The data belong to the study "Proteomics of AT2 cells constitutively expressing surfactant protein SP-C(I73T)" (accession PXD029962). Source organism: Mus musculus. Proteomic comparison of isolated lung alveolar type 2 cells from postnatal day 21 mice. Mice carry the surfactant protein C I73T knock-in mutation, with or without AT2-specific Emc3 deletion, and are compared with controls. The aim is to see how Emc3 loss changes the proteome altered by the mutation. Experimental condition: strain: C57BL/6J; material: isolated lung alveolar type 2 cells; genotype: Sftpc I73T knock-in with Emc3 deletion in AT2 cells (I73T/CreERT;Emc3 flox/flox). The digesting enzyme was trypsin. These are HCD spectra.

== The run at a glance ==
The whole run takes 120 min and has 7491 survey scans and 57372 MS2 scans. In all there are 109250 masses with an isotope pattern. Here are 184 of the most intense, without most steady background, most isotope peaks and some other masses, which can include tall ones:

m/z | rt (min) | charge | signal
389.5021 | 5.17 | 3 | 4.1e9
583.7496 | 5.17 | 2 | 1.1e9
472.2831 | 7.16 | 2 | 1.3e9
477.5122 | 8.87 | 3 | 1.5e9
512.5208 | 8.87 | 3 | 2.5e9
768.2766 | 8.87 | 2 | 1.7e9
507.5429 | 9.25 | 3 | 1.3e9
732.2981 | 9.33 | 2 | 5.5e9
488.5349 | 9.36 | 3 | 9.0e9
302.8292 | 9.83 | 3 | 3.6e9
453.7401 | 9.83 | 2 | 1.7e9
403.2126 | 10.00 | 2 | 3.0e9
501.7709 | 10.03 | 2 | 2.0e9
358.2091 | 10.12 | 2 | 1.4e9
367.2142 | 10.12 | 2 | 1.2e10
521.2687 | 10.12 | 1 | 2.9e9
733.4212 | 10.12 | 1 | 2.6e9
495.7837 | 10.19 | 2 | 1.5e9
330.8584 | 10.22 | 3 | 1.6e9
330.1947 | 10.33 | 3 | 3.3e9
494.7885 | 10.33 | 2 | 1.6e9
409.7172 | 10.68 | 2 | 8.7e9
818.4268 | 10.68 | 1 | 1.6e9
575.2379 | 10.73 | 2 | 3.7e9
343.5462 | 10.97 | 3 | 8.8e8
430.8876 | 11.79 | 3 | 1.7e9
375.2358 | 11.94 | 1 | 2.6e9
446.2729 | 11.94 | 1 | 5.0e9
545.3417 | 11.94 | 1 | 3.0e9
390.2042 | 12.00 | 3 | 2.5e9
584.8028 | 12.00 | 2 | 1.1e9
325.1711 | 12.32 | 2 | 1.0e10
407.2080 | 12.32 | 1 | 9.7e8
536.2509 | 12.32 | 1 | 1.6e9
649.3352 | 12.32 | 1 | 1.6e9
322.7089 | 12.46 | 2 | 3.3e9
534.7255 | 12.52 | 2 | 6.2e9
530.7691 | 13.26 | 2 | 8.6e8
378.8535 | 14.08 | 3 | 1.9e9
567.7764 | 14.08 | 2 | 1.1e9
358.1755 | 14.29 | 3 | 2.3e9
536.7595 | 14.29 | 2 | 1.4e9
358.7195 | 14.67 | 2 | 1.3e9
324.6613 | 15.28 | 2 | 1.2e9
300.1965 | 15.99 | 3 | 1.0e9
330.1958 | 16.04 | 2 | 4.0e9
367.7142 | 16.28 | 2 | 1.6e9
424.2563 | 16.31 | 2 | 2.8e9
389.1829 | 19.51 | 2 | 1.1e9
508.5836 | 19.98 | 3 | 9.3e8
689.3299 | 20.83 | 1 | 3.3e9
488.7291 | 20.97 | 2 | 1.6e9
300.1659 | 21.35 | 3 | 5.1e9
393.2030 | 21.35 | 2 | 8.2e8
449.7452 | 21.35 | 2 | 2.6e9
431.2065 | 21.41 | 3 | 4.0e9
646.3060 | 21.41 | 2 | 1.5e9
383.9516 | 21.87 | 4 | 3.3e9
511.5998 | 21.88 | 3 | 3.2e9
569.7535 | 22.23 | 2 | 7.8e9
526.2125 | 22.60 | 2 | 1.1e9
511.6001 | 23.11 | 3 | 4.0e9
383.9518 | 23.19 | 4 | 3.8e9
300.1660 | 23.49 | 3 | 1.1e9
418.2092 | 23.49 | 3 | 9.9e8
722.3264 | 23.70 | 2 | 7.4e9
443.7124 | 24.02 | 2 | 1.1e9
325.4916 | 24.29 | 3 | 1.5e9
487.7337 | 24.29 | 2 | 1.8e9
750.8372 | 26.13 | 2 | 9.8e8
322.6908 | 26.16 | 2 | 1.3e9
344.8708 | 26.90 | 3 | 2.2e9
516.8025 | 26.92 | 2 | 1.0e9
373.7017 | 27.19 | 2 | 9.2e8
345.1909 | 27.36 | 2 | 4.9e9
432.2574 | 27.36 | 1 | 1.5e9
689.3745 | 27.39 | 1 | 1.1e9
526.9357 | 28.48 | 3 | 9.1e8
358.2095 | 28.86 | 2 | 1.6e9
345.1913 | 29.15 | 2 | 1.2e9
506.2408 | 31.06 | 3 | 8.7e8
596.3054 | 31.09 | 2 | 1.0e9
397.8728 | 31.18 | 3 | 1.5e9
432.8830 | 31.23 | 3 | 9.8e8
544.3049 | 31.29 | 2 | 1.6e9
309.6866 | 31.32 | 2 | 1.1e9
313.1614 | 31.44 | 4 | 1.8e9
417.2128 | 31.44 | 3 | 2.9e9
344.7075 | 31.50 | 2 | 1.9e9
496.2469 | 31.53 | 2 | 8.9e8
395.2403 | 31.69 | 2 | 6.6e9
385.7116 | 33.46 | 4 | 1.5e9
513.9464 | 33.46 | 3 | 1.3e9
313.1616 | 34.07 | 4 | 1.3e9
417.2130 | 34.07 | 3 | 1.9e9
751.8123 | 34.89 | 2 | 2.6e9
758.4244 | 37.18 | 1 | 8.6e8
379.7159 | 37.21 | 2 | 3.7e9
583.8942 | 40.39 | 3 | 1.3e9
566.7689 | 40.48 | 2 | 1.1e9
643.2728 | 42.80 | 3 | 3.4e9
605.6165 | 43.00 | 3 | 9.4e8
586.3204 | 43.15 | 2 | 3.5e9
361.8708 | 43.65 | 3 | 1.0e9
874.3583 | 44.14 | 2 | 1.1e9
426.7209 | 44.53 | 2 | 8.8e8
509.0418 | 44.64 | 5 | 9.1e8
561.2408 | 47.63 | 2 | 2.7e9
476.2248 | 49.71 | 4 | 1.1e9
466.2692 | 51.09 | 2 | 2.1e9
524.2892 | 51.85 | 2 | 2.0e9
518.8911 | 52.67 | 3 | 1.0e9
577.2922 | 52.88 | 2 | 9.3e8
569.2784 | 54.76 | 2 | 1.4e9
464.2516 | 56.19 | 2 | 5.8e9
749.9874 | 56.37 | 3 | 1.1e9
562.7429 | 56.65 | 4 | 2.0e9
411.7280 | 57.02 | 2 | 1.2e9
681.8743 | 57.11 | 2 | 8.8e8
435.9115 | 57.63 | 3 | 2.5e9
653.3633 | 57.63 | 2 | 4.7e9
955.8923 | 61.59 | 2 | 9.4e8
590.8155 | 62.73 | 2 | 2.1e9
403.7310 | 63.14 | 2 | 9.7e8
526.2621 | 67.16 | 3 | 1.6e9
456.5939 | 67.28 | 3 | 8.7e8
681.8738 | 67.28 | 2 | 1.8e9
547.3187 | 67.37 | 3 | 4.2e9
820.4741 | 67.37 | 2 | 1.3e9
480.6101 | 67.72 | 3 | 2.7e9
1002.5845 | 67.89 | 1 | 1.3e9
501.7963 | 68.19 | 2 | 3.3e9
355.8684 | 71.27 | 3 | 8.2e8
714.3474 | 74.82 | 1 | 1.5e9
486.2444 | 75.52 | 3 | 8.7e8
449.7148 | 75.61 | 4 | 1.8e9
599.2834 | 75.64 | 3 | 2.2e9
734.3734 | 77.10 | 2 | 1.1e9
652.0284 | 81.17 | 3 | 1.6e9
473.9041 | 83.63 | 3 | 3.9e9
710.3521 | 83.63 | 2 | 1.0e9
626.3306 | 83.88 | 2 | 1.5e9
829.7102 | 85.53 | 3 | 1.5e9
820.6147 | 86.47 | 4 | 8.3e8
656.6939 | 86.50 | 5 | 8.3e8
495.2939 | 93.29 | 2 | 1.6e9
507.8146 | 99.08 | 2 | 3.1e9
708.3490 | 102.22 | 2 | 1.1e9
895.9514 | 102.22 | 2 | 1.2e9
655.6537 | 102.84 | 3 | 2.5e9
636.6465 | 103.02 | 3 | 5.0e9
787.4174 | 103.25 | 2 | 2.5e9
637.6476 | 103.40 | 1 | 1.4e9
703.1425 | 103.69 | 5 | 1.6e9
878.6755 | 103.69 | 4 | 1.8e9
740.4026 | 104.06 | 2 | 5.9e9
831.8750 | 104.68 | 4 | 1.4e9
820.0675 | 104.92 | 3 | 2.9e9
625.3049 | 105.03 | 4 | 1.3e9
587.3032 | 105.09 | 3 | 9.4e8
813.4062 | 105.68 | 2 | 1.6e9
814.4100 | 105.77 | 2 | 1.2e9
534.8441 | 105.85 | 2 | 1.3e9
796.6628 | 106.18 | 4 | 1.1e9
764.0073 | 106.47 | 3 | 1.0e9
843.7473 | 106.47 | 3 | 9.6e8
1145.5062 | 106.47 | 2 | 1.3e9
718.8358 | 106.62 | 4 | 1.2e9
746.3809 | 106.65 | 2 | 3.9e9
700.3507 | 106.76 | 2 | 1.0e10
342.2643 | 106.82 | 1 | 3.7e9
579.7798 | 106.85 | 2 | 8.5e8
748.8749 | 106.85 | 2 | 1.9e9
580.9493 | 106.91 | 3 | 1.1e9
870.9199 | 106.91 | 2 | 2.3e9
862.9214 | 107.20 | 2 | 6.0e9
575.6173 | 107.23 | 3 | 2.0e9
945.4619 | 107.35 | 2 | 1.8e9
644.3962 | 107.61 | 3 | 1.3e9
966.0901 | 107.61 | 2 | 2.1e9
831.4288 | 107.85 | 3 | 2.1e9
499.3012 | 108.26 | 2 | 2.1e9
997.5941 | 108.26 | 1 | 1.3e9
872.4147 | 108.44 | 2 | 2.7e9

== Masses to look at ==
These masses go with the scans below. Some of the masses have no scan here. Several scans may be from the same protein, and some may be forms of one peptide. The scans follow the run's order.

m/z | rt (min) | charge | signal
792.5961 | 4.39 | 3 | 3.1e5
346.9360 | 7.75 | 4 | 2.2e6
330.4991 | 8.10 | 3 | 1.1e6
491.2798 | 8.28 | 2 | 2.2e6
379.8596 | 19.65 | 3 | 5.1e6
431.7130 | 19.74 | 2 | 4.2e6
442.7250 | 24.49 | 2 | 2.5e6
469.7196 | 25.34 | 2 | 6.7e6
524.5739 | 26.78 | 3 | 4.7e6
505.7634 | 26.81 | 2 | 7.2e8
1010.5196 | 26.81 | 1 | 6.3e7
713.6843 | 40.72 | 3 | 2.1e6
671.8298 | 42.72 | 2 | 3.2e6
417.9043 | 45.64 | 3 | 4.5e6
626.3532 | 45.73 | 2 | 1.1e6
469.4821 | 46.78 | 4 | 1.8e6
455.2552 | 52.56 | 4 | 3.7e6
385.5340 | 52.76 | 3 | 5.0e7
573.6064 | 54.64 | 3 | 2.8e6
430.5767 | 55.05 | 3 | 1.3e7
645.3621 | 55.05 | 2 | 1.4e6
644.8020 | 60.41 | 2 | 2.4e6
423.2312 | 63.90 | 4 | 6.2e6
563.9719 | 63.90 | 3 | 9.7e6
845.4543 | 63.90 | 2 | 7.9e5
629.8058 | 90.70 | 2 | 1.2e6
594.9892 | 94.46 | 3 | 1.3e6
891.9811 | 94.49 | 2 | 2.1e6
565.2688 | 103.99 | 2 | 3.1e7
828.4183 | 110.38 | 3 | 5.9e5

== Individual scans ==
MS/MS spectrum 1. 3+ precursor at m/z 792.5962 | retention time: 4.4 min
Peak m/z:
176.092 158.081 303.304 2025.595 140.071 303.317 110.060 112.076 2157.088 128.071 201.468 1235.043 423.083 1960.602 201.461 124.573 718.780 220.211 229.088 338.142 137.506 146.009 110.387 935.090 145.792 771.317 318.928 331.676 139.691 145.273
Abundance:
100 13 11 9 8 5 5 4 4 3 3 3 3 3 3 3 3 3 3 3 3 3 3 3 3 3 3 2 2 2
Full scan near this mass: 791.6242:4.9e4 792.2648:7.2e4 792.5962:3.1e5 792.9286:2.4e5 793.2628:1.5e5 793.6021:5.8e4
Fragment matches: no assignments
Rank 1: no peptide assigned

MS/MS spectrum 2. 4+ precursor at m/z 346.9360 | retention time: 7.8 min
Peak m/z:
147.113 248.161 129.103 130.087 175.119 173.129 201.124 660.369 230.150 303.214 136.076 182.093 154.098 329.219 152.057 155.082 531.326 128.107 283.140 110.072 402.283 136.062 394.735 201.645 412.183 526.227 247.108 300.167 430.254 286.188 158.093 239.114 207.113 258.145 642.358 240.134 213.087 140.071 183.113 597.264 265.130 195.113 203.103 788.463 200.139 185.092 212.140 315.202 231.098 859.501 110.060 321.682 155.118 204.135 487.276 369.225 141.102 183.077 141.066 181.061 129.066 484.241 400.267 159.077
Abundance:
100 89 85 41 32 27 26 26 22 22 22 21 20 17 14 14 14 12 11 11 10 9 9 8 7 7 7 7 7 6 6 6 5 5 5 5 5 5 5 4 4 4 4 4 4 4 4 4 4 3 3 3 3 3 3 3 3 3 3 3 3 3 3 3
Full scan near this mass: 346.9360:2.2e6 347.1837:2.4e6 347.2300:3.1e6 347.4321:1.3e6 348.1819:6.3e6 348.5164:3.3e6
Fragment matches: 175.119 [y1] | 660.369 [y5] | 303.214 [y2] | 182.093 [b2-H2O] | 531.326 [y4] | 283.140 [b3] | 402.283 [y3] | 394.735 [y6++] | 201.645 [y3++] | 412.183 [b4] | 526.227 [b5] | 430.254 [y7++] | 286.188 [y2-NH3] | 158.093 [y1-NH3] | 642.358 [y5-H2O] | 597.264 [b6] | 265.130 [b3-H2O] | 788.463 [y6] | 859.501 [y7] | 321.682 [y5-H2O++] | 487.276 [y8++] | 183.077 [b2-NH3]
Rank 1: QAT(-h2o)ENAKEEVKR
Posterior probability: 80%
Other contenders: QATE(-h2o)NAKEEVKR (5%)
Protein: Elongation factor 1-gamma (Eef1g, Q9D8N0)

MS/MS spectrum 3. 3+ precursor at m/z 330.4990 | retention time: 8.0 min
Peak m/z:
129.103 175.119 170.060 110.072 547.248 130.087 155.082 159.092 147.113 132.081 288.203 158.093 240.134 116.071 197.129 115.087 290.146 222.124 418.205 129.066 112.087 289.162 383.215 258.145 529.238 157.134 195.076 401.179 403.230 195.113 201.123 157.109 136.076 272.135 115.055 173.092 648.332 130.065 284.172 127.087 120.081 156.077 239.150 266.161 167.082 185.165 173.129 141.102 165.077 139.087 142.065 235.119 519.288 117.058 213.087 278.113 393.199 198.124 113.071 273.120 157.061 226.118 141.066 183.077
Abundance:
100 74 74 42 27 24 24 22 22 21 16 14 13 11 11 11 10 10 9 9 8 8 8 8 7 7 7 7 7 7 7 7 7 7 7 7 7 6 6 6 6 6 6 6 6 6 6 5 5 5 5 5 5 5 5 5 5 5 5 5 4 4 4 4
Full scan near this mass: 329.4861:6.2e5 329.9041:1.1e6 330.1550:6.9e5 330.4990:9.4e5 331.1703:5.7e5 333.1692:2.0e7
Fragment matches: 175.119 [y1] | 547.248 [y4] | 159.092 [immonium W] | 158.093 [y1-NH3] | 290.146 [y2] | 222.124 [b3++] | 418.205 [y3] | 112.087 [immonium R-NH3] | 529.238 [y4-H2O] | 401.179 [y3-NH3] | 157.109 [y1-H2O] | 272.135 [y2-H2O] | 393.199 [y6-H2O++] | 273.120 [y2-NH3]
Rank 1: WQKEQDR
Posterior probability: 95%
Protein: LIM domain only 7 (Lmo7, A0AAQ4VMW3)

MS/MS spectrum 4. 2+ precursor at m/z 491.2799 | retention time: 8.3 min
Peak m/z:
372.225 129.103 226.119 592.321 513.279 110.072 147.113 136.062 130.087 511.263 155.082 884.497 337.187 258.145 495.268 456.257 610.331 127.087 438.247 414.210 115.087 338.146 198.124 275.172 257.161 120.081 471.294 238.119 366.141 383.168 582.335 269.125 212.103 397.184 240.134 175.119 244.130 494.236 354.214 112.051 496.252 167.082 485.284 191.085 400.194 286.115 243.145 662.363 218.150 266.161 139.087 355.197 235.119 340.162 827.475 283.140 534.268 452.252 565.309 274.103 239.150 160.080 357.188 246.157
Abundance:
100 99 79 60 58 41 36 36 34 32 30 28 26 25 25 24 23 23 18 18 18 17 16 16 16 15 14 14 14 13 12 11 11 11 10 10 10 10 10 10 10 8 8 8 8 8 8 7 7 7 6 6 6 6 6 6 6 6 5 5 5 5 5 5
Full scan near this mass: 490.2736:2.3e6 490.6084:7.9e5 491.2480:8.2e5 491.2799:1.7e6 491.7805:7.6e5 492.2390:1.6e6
Fragment matches: 372.225 [y3] | 129.103 [y1-H2O] | 226.119 [int. PQ] | 592.321 [b7-H2O] | 147.113 [y1] | 130.087 [y1-NH3] | 511.263 [b6] | 155.082 [b2] | 884.497 [y9] | 258.145 [y2-NH3] | 610.331 [b7] | 127.087 [a2] | 198.124 [int. PQ-CO] | 275.172 [y2] | 257.161 [y2-H2O] | 471.294 [y4] | 366.141 [b5-NH3] | 383.168 [b5] | 582.335 [a7] | 269.125 [b4] | 212.103 [b3] | 494.236 [b6-NH3] | 354.214 [y3-H2O] | 286.115 [int. GGGN] | 243.145 [int. NK] | 355.197 [y3-NH3] | 827.475 [y8] | 357.188 [int. GGNK]
Rank 1: PGGGNKVPQK
Posterior probability: 99%
Protein: Nucleophosmin (Npm1, Q61937)

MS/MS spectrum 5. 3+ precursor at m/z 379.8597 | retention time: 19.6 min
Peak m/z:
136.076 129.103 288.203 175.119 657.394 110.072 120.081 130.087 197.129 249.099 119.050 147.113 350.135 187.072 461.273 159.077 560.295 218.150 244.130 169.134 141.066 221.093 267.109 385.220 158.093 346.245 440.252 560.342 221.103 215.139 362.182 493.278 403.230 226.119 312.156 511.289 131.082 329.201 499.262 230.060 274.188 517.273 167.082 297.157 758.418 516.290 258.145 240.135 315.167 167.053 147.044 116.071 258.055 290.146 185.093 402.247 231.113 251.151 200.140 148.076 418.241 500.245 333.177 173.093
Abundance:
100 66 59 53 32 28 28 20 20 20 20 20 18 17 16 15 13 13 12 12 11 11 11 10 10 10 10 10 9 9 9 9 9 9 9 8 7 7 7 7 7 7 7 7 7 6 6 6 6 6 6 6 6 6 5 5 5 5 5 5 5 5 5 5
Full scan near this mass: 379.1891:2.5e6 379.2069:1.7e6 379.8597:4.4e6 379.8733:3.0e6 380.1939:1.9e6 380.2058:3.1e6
Fragment matches: 136.076 [immonium Y] | 129.103 [y1-H2O] | 657.394 [y6] | 130.087 [y1-NH3] | 147.113 [y1] | 350.135 [b3] | 461.273 [y4] | 218.150 [y2] | 221.093 [b2] | 346.245 [y3] | 440.252 [int. PVDK] | 560.342 [y5] | 312.156 [int. PVD] | 511.289 [int. PVDKA] | 329.201 [y6++] | 315.167 [int. DKA] | 200.140 [y2-H2O]
Rank 1: YGEMPVDKAK
Posterior probability: 99%
Protein: Scaffold protein ILK (Ilk, O55222)

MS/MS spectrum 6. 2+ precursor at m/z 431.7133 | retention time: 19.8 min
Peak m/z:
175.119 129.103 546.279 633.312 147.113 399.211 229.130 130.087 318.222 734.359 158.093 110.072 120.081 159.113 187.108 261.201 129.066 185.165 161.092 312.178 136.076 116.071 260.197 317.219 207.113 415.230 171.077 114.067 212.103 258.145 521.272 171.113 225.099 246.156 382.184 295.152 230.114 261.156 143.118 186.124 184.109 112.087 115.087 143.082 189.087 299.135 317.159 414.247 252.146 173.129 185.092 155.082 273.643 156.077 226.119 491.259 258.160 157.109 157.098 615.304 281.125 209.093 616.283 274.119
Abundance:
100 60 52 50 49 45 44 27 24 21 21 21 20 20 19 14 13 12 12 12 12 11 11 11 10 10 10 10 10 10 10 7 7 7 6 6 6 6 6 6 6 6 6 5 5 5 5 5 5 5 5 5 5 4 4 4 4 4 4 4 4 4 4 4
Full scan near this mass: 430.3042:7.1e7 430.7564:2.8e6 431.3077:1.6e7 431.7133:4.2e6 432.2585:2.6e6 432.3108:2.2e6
Fragment matches: 175.119 [y1] | 546.279 [y4] | 633.312 [y5] | 399.211 [y3] | 734.359 [y6] | 158.093 [y1-NH3] | 110.072 [immonium H] | 120.081 [immonium F] | 129.066 [b2] | 161.092 [int. TS-CO] | 312.178 [y2] | 171.077 [int. TS-H2O] | 212.103 [b3-H2O] | 225.099 [int. SH] | 382.184 [y3-NH3] | 295.152 [y2-NH3] | 230.114 [b3] | 112.087 [immonium R-NH3] | 189.087 [int. TS] | 299.135 [b4-H2O] | 317.159 [y5++] | 273.643 [y4++] | 157.109 [y1-H2O] | 615.304 [y5-H2O] | 616.283 [y5-NH3]
Rank 1: GATSFSHR
Posterior probability: 99%
Protein: LIM domain only 7 (Lmo7, A0AAQ4VMW3)

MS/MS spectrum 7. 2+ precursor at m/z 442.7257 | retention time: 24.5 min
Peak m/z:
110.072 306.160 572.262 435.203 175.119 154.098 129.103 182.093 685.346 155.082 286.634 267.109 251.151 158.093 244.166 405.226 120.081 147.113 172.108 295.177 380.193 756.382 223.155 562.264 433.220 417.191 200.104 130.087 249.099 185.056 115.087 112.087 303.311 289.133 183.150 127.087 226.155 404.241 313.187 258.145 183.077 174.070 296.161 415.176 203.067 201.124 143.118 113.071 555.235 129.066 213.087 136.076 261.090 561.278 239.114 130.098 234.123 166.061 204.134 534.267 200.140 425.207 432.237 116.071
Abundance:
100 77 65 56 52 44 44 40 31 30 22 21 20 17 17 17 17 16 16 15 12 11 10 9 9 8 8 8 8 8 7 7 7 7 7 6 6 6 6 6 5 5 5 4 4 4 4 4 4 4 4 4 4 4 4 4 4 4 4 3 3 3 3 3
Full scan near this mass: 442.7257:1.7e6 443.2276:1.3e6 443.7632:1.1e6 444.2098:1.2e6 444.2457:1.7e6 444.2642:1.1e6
Fragment matches: 110.072 [immonium H] | 306.160 [y2] | 572.262 [y4] | 435.203 [y3] | 175.119 [y1] | 182.093 [b2-H2O] | 685.346 [y5] | 286.634 [y4++] | 267.109 [int. HE] | 251.151 [int. LH] | 158.093 [y1-NH3] | 172.108 [a2] | 295.177 [b3-H2O] | 380.193 [int. LHE] | 756.382 [y6] | 223.155 [int. LH-CO] | 562.264 [b5-NH3] | 433.220 [b4-NH3] | 417.191 [y3-H2O] | 200.104 [b2] | 249.099 [int. HE-H2O] | 112.087 [immonium R-NH3] | 289.133 [y2-NH3] | 313.187 [b3] | 183.077 [b2-NH3] | 296.161 [b3-NH3] | 555.235 [y4-NH3] | 261.090 [int. EM] | 561.278 [b5-H2O] | 239.114 [int. HE-CO] | 432.237 [b4-H2O]
Rank 1: QALHEMR
Posterior probability: 99%
Protein: Lamin-B1 (Lmnb1, P14733)

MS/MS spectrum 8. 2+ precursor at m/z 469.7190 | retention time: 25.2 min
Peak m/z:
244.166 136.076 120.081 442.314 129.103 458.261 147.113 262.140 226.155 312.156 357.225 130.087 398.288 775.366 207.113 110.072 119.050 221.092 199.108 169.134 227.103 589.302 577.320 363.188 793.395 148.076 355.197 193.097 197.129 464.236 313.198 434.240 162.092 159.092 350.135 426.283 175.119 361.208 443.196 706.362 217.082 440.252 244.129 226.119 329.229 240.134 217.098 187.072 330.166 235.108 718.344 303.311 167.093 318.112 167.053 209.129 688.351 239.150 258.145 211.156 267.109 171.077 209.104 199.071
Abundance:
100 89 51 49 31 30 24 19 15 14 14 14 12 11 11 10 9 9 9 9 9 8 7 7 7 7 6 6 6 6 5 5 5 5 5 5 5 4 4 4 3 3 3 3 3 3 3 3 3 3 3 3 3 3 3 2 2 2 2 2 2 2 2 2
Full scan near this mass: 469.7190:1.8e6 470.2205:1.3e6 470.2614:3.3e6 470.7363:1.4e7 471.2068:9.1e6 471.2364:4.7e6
Relative to scan 5, this peptide measures about 199.13 Da lighter. Shared peaks include scan 5's b2, b3 and y1. Moved by the same mass: that scan's y4 to 262.140 (y2 here), y5 to 361.208 (y3 here), y6 to 458.261 (y4 here).
Fragment matches: 136.076 [immonium Y] | 129.103 [y1-H2O] | 458.261 [y4] | 147.113 [y1] | 262.140 [y2] | 312.156 [int. PVD] | 130.087 [y1-NH3] | 775.366 [y7] | 221.092 [b2] | 589.302 [y5] | 193.097 [a2] | 350.135 [b3] | 361.208 [y3] | 443.196 [int. MPVD] | 440.252 [y4-H2O] | 244.129 [y2-H2O] | 718.344 [y6] | 318.112 [int. GEM]
Rank 1: YGEMPVDK
Posterior probability: 99%
Protein: Scaffold protein ILK (Ilk, O55222)

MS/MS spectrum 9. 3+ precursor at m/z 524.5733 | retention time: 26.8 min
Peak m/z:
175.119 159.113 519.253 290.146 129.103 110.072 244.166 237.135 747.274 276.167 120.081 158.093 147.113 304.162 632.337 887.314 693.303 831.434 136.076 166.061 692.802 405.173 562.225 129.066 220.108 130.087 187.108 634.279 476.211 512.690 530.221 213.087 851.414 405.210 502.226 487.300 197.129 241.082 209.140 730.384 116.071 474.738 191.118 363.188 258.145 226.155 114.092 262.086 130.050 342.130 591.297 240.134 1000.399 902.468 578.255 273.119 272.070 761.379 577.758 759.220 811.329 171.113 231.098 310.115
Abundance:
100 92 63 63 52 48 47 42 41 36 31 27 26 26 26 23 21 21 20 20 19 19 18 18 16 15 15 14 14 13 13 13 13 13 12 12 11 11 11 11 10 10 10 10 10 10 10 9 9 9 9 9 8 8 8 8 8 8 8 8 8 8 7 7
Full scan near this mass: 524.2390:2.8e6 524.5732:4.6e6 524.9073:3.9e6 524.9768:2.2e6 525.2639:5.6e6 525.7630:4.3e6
Fragment matches: 175.119 [y1] | 519.253 [y4] | 276.167 [y2] | 158.093 [y1-NH3] | 632.337 [y5] | 136.076 [immonium Y] | 405.210 [y3] | 502.226 [y4-NH3] | 761.379 [y6] | 811.329 [b6]
Rank 1: KNM(ox)YEEEINETR
Posterior probability: 99%
Protein: Lamin-B1 (Lmnb1, P14733)

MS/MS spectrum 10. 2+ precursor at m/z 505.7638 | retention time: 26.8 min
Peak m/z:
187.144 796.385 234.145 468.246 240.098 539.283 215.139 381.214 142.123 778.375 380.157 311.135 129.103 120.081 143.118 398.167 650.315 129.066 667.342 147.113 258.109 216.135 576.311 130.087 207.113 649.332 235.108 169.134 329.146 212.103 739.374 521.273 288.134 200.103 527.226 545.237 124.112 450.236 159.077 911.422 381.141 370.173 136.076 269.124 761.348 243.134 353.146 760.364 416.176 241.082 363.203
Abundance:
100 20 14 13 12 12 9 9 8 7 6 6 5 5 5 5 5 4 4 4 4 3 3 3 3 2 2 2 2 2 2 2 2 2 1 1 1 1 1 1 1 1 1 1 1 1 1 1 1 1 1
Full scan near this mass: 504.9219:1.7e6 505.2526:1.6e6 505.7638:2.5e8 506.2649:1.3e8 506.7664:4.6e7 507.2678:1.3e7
Fragment matches: 187.144 [a2] | 796.385 [y7] | 234.145 [y2] | 468.246 [y4] | 240.098 [int. EQ-H2O] | 539.283 [y5] | 215.139 [b2] | 381.214 [y3] | 778.375 [y7-H2O] | 311.135 [int. EQA-H2O] | 129.103 [y1-H2O] | 120.081 [immonium F] | 650.315 [y6-NH3] | 667.342 [y6] | 147.113 [y1] | 258.109 [int. EQ] | 216.135 [y2-H2O] | 130.087 [y1-NH3] | 207.113 [int. SF-CO] | 649.332 [y6-H2O] | 235.108 [int. SF] | 329.146 [int. EQA] | 521.273 [y5-H2O] | 200.103 [int. QA] | 450.236 [y4-H2O] | 159.077 [int. AS] | 243.134 [int. IE] | 416.176 [int. EQAS] | 363.203 [y3-H2O]
Rank 1: TIEQASFSK
Posterior probability: 99%
Protein: UbiE1 (Tmt1a, Q1XG79)

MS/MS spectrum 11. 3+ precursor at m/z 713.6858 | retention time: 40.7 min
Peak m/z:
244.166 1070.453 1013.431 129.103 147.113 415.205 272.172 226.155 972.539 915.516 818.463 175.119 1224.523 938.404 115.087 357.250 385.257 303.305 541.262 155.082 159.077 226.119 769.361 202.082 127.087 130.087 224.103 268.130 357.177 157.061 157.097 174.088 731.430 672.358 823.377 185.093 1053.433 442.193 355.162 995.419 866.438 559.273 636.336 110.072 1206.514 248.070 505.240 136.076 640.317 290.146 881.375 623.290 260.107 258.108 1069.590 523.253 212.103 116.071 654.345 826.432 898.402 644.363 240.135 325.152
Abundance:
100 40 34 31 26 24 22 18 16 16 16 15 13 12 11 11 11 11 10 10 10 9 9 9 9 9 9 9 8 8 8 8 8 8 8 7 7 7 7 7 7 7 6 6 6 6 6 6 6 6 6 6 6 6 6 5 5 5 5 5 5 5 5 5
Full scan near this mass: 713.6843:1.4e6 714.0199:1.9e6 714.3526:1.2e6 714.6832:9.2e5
Fragment matches: 244.166 [y2] | 1070.453 [b10] | 1013.431 [b9] | 129.103 [y1-H2O] | 147.113 [y1] | 415.205 [b4] | 226.155 [y2-H2O] | 972.539 [y10] | 915.516 [y9] | 818.463 [y8] | 1224.523 [b12] | 357.250 [y3] | 155.082 [int. GP] | 226.119 [int. PQ] | 769.361 [b7] | 202.082 [b2] | 127.087 [int. GP-CO] | 130.087 [y1-NH3] | 157.097 [int. PS-CO] | 174.088 [a2] | 731.430 [y7] | 185.093 [int. PS] | 1053.433 [b10-NH3] | 355.162 [int. PQE] | 995.419 [b9-H2O] | 559.273 [int. PSTSSV] | 1206.514 [b12-H2O] | 640.317 [b6] | 881.375 [b8-NH3] | 623.290 [b6-NH3] | 258.108 [int. QE] | 1069.590 [y11] | 212.103 [int. GPG] | 898.402 [b8]
Rank 1: NSGRPQEEDGPGPSTSSVIPK
Posterior probability: 99%
Protein: Selenoprotein S (Selenos, Q9BCZ4)

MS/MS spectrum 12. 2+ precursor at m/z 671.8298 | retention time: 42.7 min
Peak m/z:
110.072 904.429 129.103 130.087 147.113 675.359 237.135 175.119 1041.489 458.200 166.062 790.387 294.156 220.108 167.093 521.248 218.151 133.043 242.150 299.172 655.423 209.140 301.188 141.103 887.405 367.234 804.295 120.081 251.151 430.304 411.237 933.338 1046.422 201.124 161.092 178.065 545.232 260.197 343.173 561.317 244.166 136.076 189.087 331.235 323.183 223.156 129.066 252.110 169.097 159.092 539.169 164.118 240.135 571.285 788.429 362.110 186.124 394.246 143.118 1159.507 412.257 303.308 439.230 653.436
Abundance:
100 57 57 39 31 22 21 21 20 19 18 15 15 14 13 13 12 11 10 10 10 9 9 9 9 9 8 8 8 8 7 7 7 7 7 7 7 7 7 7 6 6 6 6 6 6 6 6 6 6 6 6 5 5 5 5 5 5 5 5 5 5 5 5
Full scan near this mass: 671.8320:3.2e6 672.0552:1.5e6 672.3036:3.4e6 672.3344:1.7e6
Fragment matches: 110.072 [immonium H] | 904.429 [y7] | 675.359 [y5] | 175.119 [y1] | 1041.489 [y8] | 790.387 [y6] | 521.248 [y8++] | 887.405 [y7-NH3] | 411.237 [a4] | 161.092 [a2] | 561.317 [y4] | 189.087 [b2] | 159.092 [immonium W] | 439.230 [b4]
Rank 1: TSLHNDNSWIR
Posterior probability: 99%
Protein: LIM domain only 7 (Lmo7, A0AAQ4VMW3)

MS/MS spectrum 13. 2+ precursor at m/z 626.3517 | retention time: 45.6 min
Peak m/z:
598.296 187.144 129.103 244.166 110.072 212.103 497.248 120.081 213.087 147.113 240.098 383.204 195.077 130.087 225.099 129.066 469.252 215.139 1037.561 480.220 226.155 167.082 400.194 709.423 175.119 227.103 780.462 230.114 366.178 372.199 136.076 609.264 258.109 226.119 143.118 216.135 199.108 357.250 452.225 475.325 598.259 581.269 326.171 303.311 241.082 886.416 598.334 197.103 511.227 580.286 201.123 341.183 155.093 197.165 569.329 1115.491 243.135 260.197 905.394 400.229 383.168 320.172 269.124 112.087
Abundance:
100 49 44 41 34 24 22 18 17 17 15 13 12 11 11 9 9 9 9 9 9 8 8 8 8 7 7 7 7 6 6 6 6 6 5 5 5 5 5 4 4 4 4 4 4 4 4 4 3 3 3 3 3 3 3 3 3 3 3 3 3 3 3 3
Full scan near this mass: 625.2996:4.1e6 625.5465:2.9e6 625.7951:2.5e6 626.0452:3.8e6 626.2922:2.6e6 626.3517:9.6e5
Compared with scan 10, this peptide measures about 241.18 Da heavier. Shared peaks include that scan's b2 and y1. Shifted by that mass: that scan's y2 to 475.325 (y4 here), y4 to 709.423 (y6 here), y5 to 780.462 (y7 here), y7 to 1037.561 (y9 here).
Fragment matches: 187.144 [a2] | 129.103 [y1-H2O] | 120.081 [immonium F] | 147.113 [y1] | 130.087 [y1-NH3] | 215.139 [b2] | 1037.561 [y9] | 709.423 [y6] | 780.462 [y7] | 475.325 [y4] | 326.171 [b3-H2O] | 260.197 [y2]
Rank 1: TIEQASFSKLK
Posterior probability: 99%
Protein: UbiE1 (Tmt1a, Q1XG79)

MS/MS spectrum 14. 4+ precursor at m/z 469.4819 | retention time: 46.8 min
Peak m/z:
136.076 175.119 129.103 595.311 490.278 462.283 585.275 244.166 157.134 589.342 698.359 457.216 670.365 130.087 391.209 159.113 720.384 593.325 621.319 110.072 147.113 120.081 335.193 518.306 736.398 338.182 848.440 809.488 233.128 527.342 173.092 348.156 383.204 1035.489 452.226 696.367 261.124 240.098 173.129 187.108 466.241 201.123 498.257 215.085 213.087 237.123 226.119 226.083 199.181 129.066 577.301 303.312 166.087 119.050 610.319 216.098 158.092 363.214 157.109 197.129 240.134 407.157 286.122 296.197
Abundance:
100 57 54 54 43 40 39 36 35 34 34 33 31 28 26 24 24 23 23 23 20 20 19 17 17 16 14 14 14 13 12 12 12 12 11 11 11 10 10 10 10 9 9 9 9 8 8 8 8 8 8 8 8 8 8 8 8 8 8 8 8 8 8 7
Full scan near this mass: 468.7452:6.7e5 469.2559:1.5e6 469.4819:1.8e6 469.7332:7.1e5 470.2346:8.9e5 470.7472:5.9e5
Fragment matches: 136.076 [immonium Y] | 175.119 [y1] | 490.278 [b4] | 462.283 [a4] | 589.342 [y5] | 391.209 [b3] | 720.384 [y6] | 593.325 [a5] | 621.319 [b5] | 120.081 [immonium F] | 518.306 [y4] | 848.440 [y7] | 158.092 [y1-NH3] | 363.214 [a3] | 157.109 [y1-H2O] | 407.157 [int. YNE]
Rank 1: RFSVMYNEQMASQKR
Posterior probability: 99%
Protein: UbiE1 (Tmt1a, Q1XG79)
Apparently also in the isolation window: QRGDQLIPYSTK (3+, m/z 469.26): 147.113 [y1] | 335.193 [y3] | 457.216 [b4] | 498.257 [y4] | 585.275 [b5] | 595.311 [y5] | 698.359 [b6]

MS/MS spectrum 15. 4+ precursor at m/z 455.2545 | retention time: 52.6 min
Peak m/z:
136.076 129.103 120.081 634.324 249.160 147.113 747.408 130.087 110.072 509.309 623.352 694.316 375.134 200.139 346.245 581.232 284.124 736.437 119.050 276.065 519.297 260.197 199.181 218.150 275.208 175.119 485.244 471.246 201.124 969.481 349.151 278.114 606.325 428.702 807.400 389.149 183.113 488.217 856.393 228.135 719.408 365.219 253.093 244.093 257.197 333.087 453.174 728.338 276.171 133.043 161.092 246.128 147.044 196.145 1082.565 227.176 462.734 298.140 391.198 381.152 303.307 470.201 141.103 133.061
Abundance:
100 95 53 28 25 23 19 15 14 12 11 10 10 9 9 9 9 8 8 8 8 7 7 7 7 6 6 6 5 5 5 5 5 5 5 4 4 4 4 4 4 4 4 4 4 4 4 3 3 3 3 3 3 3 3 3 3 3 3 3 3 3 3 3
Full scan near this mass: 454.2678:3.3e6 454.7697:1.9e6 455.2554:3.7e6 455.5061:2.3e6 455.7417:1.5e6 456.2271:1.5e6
Fragment matches: 136.076 [immonium Y] | 129.103 [y1-H2O] | 120.081 [immonium F] | 147.113 [y1] | 130.087 [y1-NH3] | 110.072 [immonium H] | 509.309 [y4] | 623.352 [y5] | 200.139 [int. KA] | 346.245 [y3] | 736.437 [y6] | 199.181 [int. LL-CO] | 275.208 [y2] | 485.244 [b8++] | 969.481 [b8] | 349.151 [int. NYA] | 278.114 [int. NY] | 606.325 [y5-NH3] | 428.702 [b7++] | 856.393 [b7] | 228.135 [int. LN] | 719.408 [y6-NH3] | 253.093 [int. HD] | 244.093 [int. DQ] | 257.197 [y2-H2O] | 453.174 [int. AEHD] | 728.338 [b6] | 276.171 [b2] | 1082.565 [b9] | 227.176 [int. LL] | 391.198 [int. LNY] | 381.152 [int. HDQ]
Rank 1: FKAEHDQLLLNYAKK
Posterior probability: 99%
Protein: Lamin-B1 (Lmnb1, P14733)

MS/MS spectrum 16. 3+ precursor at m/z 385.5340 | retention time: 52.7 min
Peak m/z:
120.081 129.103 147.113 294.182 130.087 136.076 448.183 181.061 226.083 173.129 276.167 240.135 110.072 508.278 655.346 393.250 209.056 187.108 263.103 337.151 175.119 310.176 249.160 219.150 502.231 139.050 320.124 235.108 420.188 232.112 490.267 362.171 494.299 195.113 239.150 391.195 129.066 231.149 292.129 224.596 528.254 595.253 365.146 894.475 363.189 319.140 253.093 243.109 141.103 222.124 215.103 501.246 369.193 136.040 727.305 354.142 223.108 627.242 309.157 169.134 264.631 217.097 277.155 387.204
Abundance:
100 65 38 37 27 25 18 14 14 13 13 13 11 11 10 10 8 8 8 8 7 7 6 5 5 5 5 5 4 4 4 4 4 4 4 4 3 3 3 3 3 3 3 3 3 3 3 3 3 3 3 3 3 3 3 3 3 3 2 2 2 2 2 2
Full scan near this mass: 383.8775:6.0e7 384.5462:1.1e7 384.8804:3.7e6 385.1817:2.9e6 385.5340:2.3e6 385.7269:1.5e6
Fragment matches: 120.081 [immonium F] | 129.103 [y1-H2O] | 147.113 [y1] | 294.182 [y2] | 130.087 [y1-NH3] | 226.083 [b2-H2O] | 508.278 [y4] | 655.346 [y5] | 393.250 [y3] | 187.108 [int. DV-CO] | 263.103 [int. FD] | 235.108 [int. FD-CO] | 490.267 [y4-H2O] | 362.171 [int. FDV] | 894.475 [y7-NH3] | 243.109 [int. NQ] | 215.103 [int. DV] | 354.142 [b3-H2O] | 277.155 [y2-NH3]
Rank 1: ENQKFDVFK
Posterior probability: 99%
Protein: Cystatin-B (Cstb, Q62426)

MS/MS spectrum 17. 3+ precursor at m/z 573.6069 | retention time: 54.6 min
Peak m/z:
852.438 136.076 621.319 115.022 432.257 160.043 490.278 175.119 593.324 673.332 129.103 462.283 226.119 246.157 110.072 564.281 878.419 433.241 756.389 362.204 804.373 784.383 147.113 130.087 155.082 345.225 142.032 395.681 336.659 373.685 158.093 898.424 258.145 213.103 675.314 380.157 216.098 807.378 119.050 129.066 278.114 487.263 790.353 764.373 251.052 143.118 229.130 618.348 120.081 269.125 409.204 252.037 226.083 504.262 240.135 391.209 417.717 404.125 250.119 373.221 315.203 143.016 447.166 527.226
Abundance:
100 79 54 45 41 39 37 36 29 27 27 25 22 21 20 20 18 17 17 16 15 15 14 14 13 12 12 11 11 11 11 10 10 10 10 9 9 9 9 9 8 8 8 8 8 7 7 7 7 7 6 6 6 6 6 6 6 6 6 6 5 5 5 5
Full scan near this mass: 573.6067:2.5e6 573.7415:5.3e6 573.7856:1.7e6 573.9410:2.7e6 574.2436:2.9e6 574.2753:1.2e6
Against scan 14, this peptide measures about 156.10 Da lighter. Shared peaks include that scan's b3, b4 and b5. Moved by the same mass: scan 14's y4 to 362.204 (y3 here), y5 to 433.241 (y4 here), y6 to 564.281 (y5 here).
Fragment matches: 136.076 [immonium Y] | 621.319 [b5] | 490.278 [b4] | 593.324 [a5] | 129.103 [y1-H2O] | 462.283 [a4] | 564.281 [y5] | 433.241 [y4] | 756.389 [a6] | 362.204 [y3] | 784.383 [b6] | 147.113 [y1] | 130.087 [y1-NH3] | 898.424 [b7] | 258.145 [y2-NH3] | 675.314 [y6-NH3] | 120.081 [immonium F] | 391.209 [b3]
Rank 1: RFSVMYNEQMASQK
Posterior probability: 99%
Protein: UbiE1 (Tmt1a, Q1XG79)

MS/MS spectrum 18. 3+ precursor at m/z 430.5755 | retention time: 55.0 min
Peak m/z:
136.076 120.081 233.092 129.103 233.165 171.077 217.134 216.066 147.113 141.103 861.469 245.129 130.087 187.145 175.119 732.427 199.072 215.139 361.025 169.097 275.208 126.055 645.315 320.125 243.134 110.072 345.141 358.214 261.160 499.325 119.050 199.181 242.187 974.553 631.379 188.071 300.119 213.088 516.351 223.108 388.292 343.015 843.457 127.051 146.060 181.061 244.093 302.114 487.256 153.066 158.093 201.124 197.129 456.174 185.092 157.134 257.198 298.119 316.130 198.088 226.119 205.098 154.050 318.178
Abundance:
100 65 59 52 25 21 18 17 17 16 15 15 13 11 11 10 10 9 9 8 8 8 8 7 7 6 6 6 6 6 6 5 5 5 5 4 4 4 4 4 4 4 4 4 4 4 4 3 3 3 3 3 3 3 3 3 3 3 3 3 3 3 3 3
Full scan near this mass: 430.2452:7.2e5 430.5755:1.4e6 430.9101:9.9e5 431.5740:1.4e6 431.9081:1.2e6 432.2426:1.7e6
Fragment matches: 120.081 [immonium F] | 129.103 [y1-H2O] | 147.113 [y1] | 141.103 [a2] | 861.469 [y7] | 130.087 [y1-NH3] | 732.427 [y6] | 169.097 [b2] | 275.208 [y2] | 345.141 [int. TDQ] | 358.214 [int. PFL] | 499.325 [y4-NH3] | 974.553 [y8] | 631.379 [y5] | 516.351 [y4] | 388.292 [y3] | 843.457 [y7-H2O] | 487.256 [int. PFLE] | 257.198 [y2-H2O]
Rank 1: APFLETDQLKK
Posterior probability: 99%
Protein: CD166 antigen (Alcam, Q61490)

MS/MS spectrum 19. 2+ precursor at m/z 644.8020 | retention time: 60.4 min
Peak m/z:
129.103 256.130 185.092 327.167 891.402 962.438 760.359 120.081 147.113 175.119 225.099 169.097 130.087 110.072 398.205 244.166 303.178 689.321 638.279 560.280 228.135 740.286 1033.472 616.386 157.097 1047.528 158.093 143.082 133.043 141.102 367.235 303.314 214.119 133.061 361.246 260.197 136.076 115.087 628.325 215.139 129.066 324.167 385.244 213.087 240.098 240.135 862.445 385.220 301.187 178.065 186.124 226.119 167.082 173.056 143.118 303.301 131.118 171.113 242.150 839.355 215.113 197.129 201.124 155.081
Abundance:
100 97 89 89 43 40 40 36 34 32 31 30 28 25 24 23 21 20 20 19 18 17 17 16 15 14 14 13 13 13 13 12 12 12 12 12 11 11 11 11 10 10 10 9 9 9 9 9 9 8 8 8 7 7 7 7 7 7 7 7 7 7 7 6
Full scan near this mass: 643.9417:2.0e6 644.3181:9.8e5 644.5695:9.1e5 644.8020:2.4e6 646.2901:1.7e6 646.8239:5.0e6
Fragment matches: 256.130 [b3] | 185.092 [b2] | 327.167 [b4] | 891.402 [y8] | 962.438 [y9] | 760.359 [y7] | 175.119 [y1] | 398.205 [b5] | 303.178 [y3] | 689.321 [y6] | 560.280 [y5] | 228.135 [a3] | 1033.472 [y10] | 157.097 [a2] | 158.093 [y1-NH3] | 143.082 [int. AA] | 214.119 [int. AAA] | 115.087 [int. AA-CO] | 129.066 [int. GA] | 167.082 [b2-H2O]
Rank 1: (ac)-AAAAAMAEQEGAR
Posterior probability: 99%
Protein: Golgi to ER traffic protein 4 homolog (Get4, Q9D1H7)

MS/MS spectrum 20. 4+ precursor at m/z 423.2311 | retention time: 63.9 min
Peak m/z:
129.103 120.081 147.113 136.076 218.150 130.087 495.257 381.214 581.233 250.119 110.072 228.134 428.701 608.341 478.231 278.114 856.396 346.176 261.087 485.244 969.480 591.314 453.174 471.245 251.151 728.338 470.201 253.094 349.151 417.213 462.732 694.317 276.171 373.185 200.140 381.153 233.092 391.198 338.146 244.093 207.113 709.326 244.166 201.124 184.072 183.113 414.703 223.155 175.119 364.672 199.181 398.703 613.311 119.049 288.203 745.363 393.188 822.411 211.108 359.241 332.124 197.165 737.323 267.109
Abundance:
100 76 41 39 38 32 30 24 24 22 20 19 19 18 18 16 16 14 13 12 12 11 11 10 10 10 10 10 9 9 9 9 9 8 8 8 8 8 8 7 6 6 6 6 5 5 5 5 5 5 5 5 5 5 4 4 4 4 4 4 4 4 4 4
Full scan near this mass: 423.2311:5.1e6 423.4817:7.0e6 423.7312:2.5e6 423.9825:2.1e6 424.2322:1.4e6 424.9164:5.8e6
Compared with scan 15, the neutral mass is about 128.09 Da lighter. Shared peaks include scan 15's b2, b6, b7, b7++, b8, b8++ and y1. Moved by the same mass: scan 15's y3 to 218.150 (y2 here), y4 to 381.214 (y3 here), y5 to 495.257 (y4 here), y6 to 608.341 (y5 here).
Fragment matches: 129.103 [y1-H2O] | 120.081 [immonium F] | 147.113 [y1] | 136.076 [immonium Y] | 218.150 [y2] | 130.087 [y1-NH3] | 495.257 [y4] | 381.214 [y3] | 250.119 [int. NY-CO] | 110.072 [immonium H] | 228.134 [int. LN] | 428.701 [b7++] | 608.341 [y5] | 478.231 [y4-NH3] | 278.114 [int. NY] | 856.396 [b7] | 485.244 [b8++] | 969.480 [b8] | 591.314 [y5-NH3] | 453.174 [int. AEHD] | 728.338 [b6] | 253.094 [int. HD] | 349.151 [int. NYA] | 276.171 [b2] | 200.140 [y2-H2O] | 381.153 [int. HDQ] | 391.198 [int. LNY] | 338.146 [int. AEH] | 244.093 [int. DQ] | 201.124 [y2-NH3] | 364.672 [b6++] | 613.311 [b5] | 267.109 [int. EH]
Rank 1: FKAEHDQLLLNYAK
Posterior probability: 99%
Protein: Lamin-B1 (Lmnb1, P14733)

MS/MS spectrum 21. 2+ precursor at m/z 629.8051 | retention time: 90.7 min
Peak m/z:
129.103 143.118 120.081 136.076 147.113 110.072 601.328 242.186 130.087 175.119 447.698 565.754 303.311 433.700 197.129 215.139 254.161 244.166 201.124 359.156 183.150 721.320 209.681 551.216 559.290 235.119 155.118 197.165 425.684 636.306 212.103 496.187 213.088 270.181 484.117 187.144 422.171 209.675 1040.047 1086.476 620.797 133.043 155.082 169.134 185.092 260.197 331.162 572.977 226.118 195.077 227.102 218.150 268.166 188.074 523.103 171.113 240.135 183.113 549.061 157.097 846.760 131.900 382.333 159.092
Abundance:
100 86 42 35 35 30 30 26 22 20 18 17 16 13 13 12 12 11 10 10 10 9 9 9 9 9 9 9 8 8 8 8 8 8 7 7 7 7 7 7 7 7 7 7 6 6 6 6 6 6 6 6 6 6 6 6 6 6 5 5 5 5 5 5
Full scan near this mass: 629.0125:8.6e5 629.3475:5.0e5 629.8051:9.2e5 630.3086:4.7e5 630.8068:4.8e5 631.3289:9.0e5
Fragment matches: no assignments
Rank 1: no reliable match

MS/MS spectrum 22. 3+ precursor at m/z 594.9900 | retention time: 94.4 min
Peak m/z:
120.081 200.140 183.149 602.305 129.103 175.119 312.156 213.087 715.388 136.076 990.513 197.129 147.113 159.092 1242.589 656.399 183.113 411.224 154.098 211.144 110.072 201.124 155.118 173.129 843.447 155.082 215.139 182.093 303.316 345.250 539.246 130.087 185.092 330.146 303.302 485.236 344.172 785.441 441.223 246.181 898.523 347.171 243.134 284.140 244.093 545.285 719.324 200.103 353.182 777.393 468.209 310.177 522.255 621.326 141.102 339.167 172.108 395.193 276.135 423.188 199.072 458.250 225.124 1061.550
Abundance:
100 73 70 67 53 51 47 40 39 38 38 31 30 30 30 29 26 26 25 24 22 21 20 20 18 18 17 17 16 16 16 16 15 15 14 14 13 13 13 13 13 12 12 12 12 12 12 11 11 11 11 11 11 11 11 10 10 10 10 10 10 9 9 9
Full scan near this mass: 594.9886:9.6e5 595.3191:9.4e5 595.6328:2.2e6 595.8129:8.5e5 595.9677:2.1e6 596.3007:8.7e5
Fragment matches: 129.103 [y1-H2O] | 147.113 [y1] | 656.399 [y6] | 173.129 [y3++] | 345.250 [y3] | 539.246 [b5-NH3] | 130.087 [y1-NH3] | 485.236 [b4] | 785.441 [y7] | 246.181 [y2] | 898.523 [y8] | 468.209 [b4-NH3] | 339.167 [b3-H2O] | 225.124 [b2-NH3]
Rank 1: QLDQAETVLEPDVVVK
Posterior probability: 90%
Protein: Selenoprotein S (Selenos, Q9BCZ4)

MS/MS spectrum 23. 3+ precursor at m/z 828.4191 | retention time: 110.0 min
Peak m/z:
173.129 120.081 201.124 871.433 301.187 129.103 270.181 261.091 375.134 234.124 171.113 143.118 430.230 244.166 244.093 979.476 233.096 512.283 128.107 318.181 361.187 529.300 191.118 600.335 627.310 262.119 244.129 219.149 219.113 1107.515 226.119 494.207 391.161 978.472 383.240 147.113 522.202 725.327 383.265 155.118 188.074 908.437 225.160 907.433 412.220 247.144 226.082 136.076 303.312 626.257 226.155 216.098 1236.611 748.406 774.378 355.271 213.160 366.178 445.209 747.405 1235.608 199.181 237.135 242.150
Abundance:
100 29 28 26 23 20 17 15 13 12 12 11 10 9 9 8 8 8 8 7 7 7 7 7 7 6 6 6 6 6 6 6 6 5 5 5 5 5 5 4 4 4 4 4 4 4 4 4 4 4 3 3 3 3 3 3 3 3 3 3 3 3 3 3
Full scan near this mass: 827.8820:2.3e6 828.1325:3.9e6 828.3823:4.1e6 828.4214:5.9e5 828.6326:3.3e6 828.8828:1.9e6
Fragment matches: no assignments
Rank 1: no reliable match
A peptide near this m/z would explain some peaks: TVMENFVAFVDKC(cam)C(cam)AADDKEAC(cam)FAVEGPK (4+, m/z 827.88): 147.113 [y1] | 201.124 [b2] | 244.166 [y2] | 301.187 [y3] | 430.230 [y4] | 529.300 [y5] | 600.335 [y6] | 747.405 [y7] | 907.433 [y8] | 978.472 [y9] | 1107.515 [y10] | 1235.608 [y11]

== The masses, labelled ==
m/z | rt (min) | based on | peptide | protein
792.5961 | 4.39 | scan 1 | unknown | -
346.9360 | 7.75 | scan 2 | QAT(-h2o)ENAKEEVKR (site uncertain) | Eef1g
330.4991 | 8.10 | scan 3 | WQKEQDR | Lmo7
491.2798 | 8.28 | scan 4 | PGGGNKVPQK | Npm1
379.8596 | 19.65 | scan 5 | YGEMPVDKAK | Ilk
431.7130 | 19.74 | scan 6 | GATSFSHR | Lmo7
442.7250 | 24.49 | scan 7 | QALHEMR | Lmnb1
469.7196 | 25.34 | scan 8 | YGEMPVDK | Ilk
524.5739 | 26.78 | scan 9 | KNM(ox)YEEEINETR | Lmnb1
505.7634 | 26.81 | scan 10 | TIEQASFSK | Tmt1a
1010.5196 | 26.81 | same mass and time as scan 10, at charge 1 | TIEQASFSK | Tmt1a
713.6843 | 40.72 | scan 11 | NSGRPQEEDGPGPSTSSVIPK | Selenos
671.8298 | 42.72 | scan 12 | TSLHNDNSWIR | Lmo7
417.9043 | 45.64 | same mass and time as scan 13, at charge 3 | TIEQASFSKLK | Tmt1a
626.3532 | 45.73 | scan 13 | TIEQASFSKLK | Tmt1a
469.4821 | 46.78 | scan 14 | RFSVMYNEQMASQKR | Tmt1a
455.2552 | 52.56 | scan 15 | FKAEHDQLLLNYAKK | Lmnb1
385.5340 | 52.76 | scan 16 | ENQKFDVFK | Cstb
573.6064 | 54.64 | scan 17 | RFSVMYNEQMASQK | Tmt1a
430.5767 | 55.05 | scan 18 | APFLETDQLKK | Alcam
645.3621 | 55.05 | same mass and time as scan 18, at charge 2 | APFLETDQLKK | Alcam
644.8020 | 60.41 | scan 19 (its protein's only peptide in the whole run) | (ac)-AAAAAMAEQEGAR | Get4 (rests on one peptide)
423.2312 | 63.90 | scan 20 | FKAEHDQLLLNYAK | Lmnb1
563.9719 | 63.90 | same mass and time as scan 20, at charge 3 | FKAEHDQLLLNYAK | Lmnb1
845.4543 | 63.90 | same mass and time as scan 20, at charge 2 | FKAEHDQLLLNYAK | Lmnb1
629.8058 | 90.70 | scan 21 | unknown | -
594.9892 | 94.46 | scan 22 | QLDQAETVLEPDVVVK | Selenos
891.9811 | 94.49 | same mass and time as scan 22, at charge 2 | QLDQAETVLEPDVVVK | Selenos
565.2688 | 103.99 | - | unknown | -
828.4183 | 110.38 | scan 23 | unknown | -

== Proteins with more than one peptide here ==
- Scans 3, 6 and 12: 3 peptides of LIM domain only 7 (Lmo7, A0AAQ4VMW3). These scans cover residues 1245-1251, 1482-1489 and 1515-1525 of its 1713 residues.
- Scans 5 and 8: 2 peptides of Scaffold protein ILK (Ilk, O55222). These scans cover residues 132-141 of its 452 residues.
- Scans 7, 9, 15 and 20: 4 peptides of Lamin-B1 (Lmnb1, P14733). These scans cover residues 111-125, 210-221 and 245-251 of its 588 residues.
- Scans 10, 13, 14 and 17: 4 peptides of UbiE1 (Tmt1a, Q1XG79). These scans cover residues 42-56 and 211-221 of its 246 residues.
- Scans 11 and 22: 2 peptides of Selenoprotein S (Selenos, Q9BCZ4). These scans cover residues 62-77 and 131-151 of its 190 residues.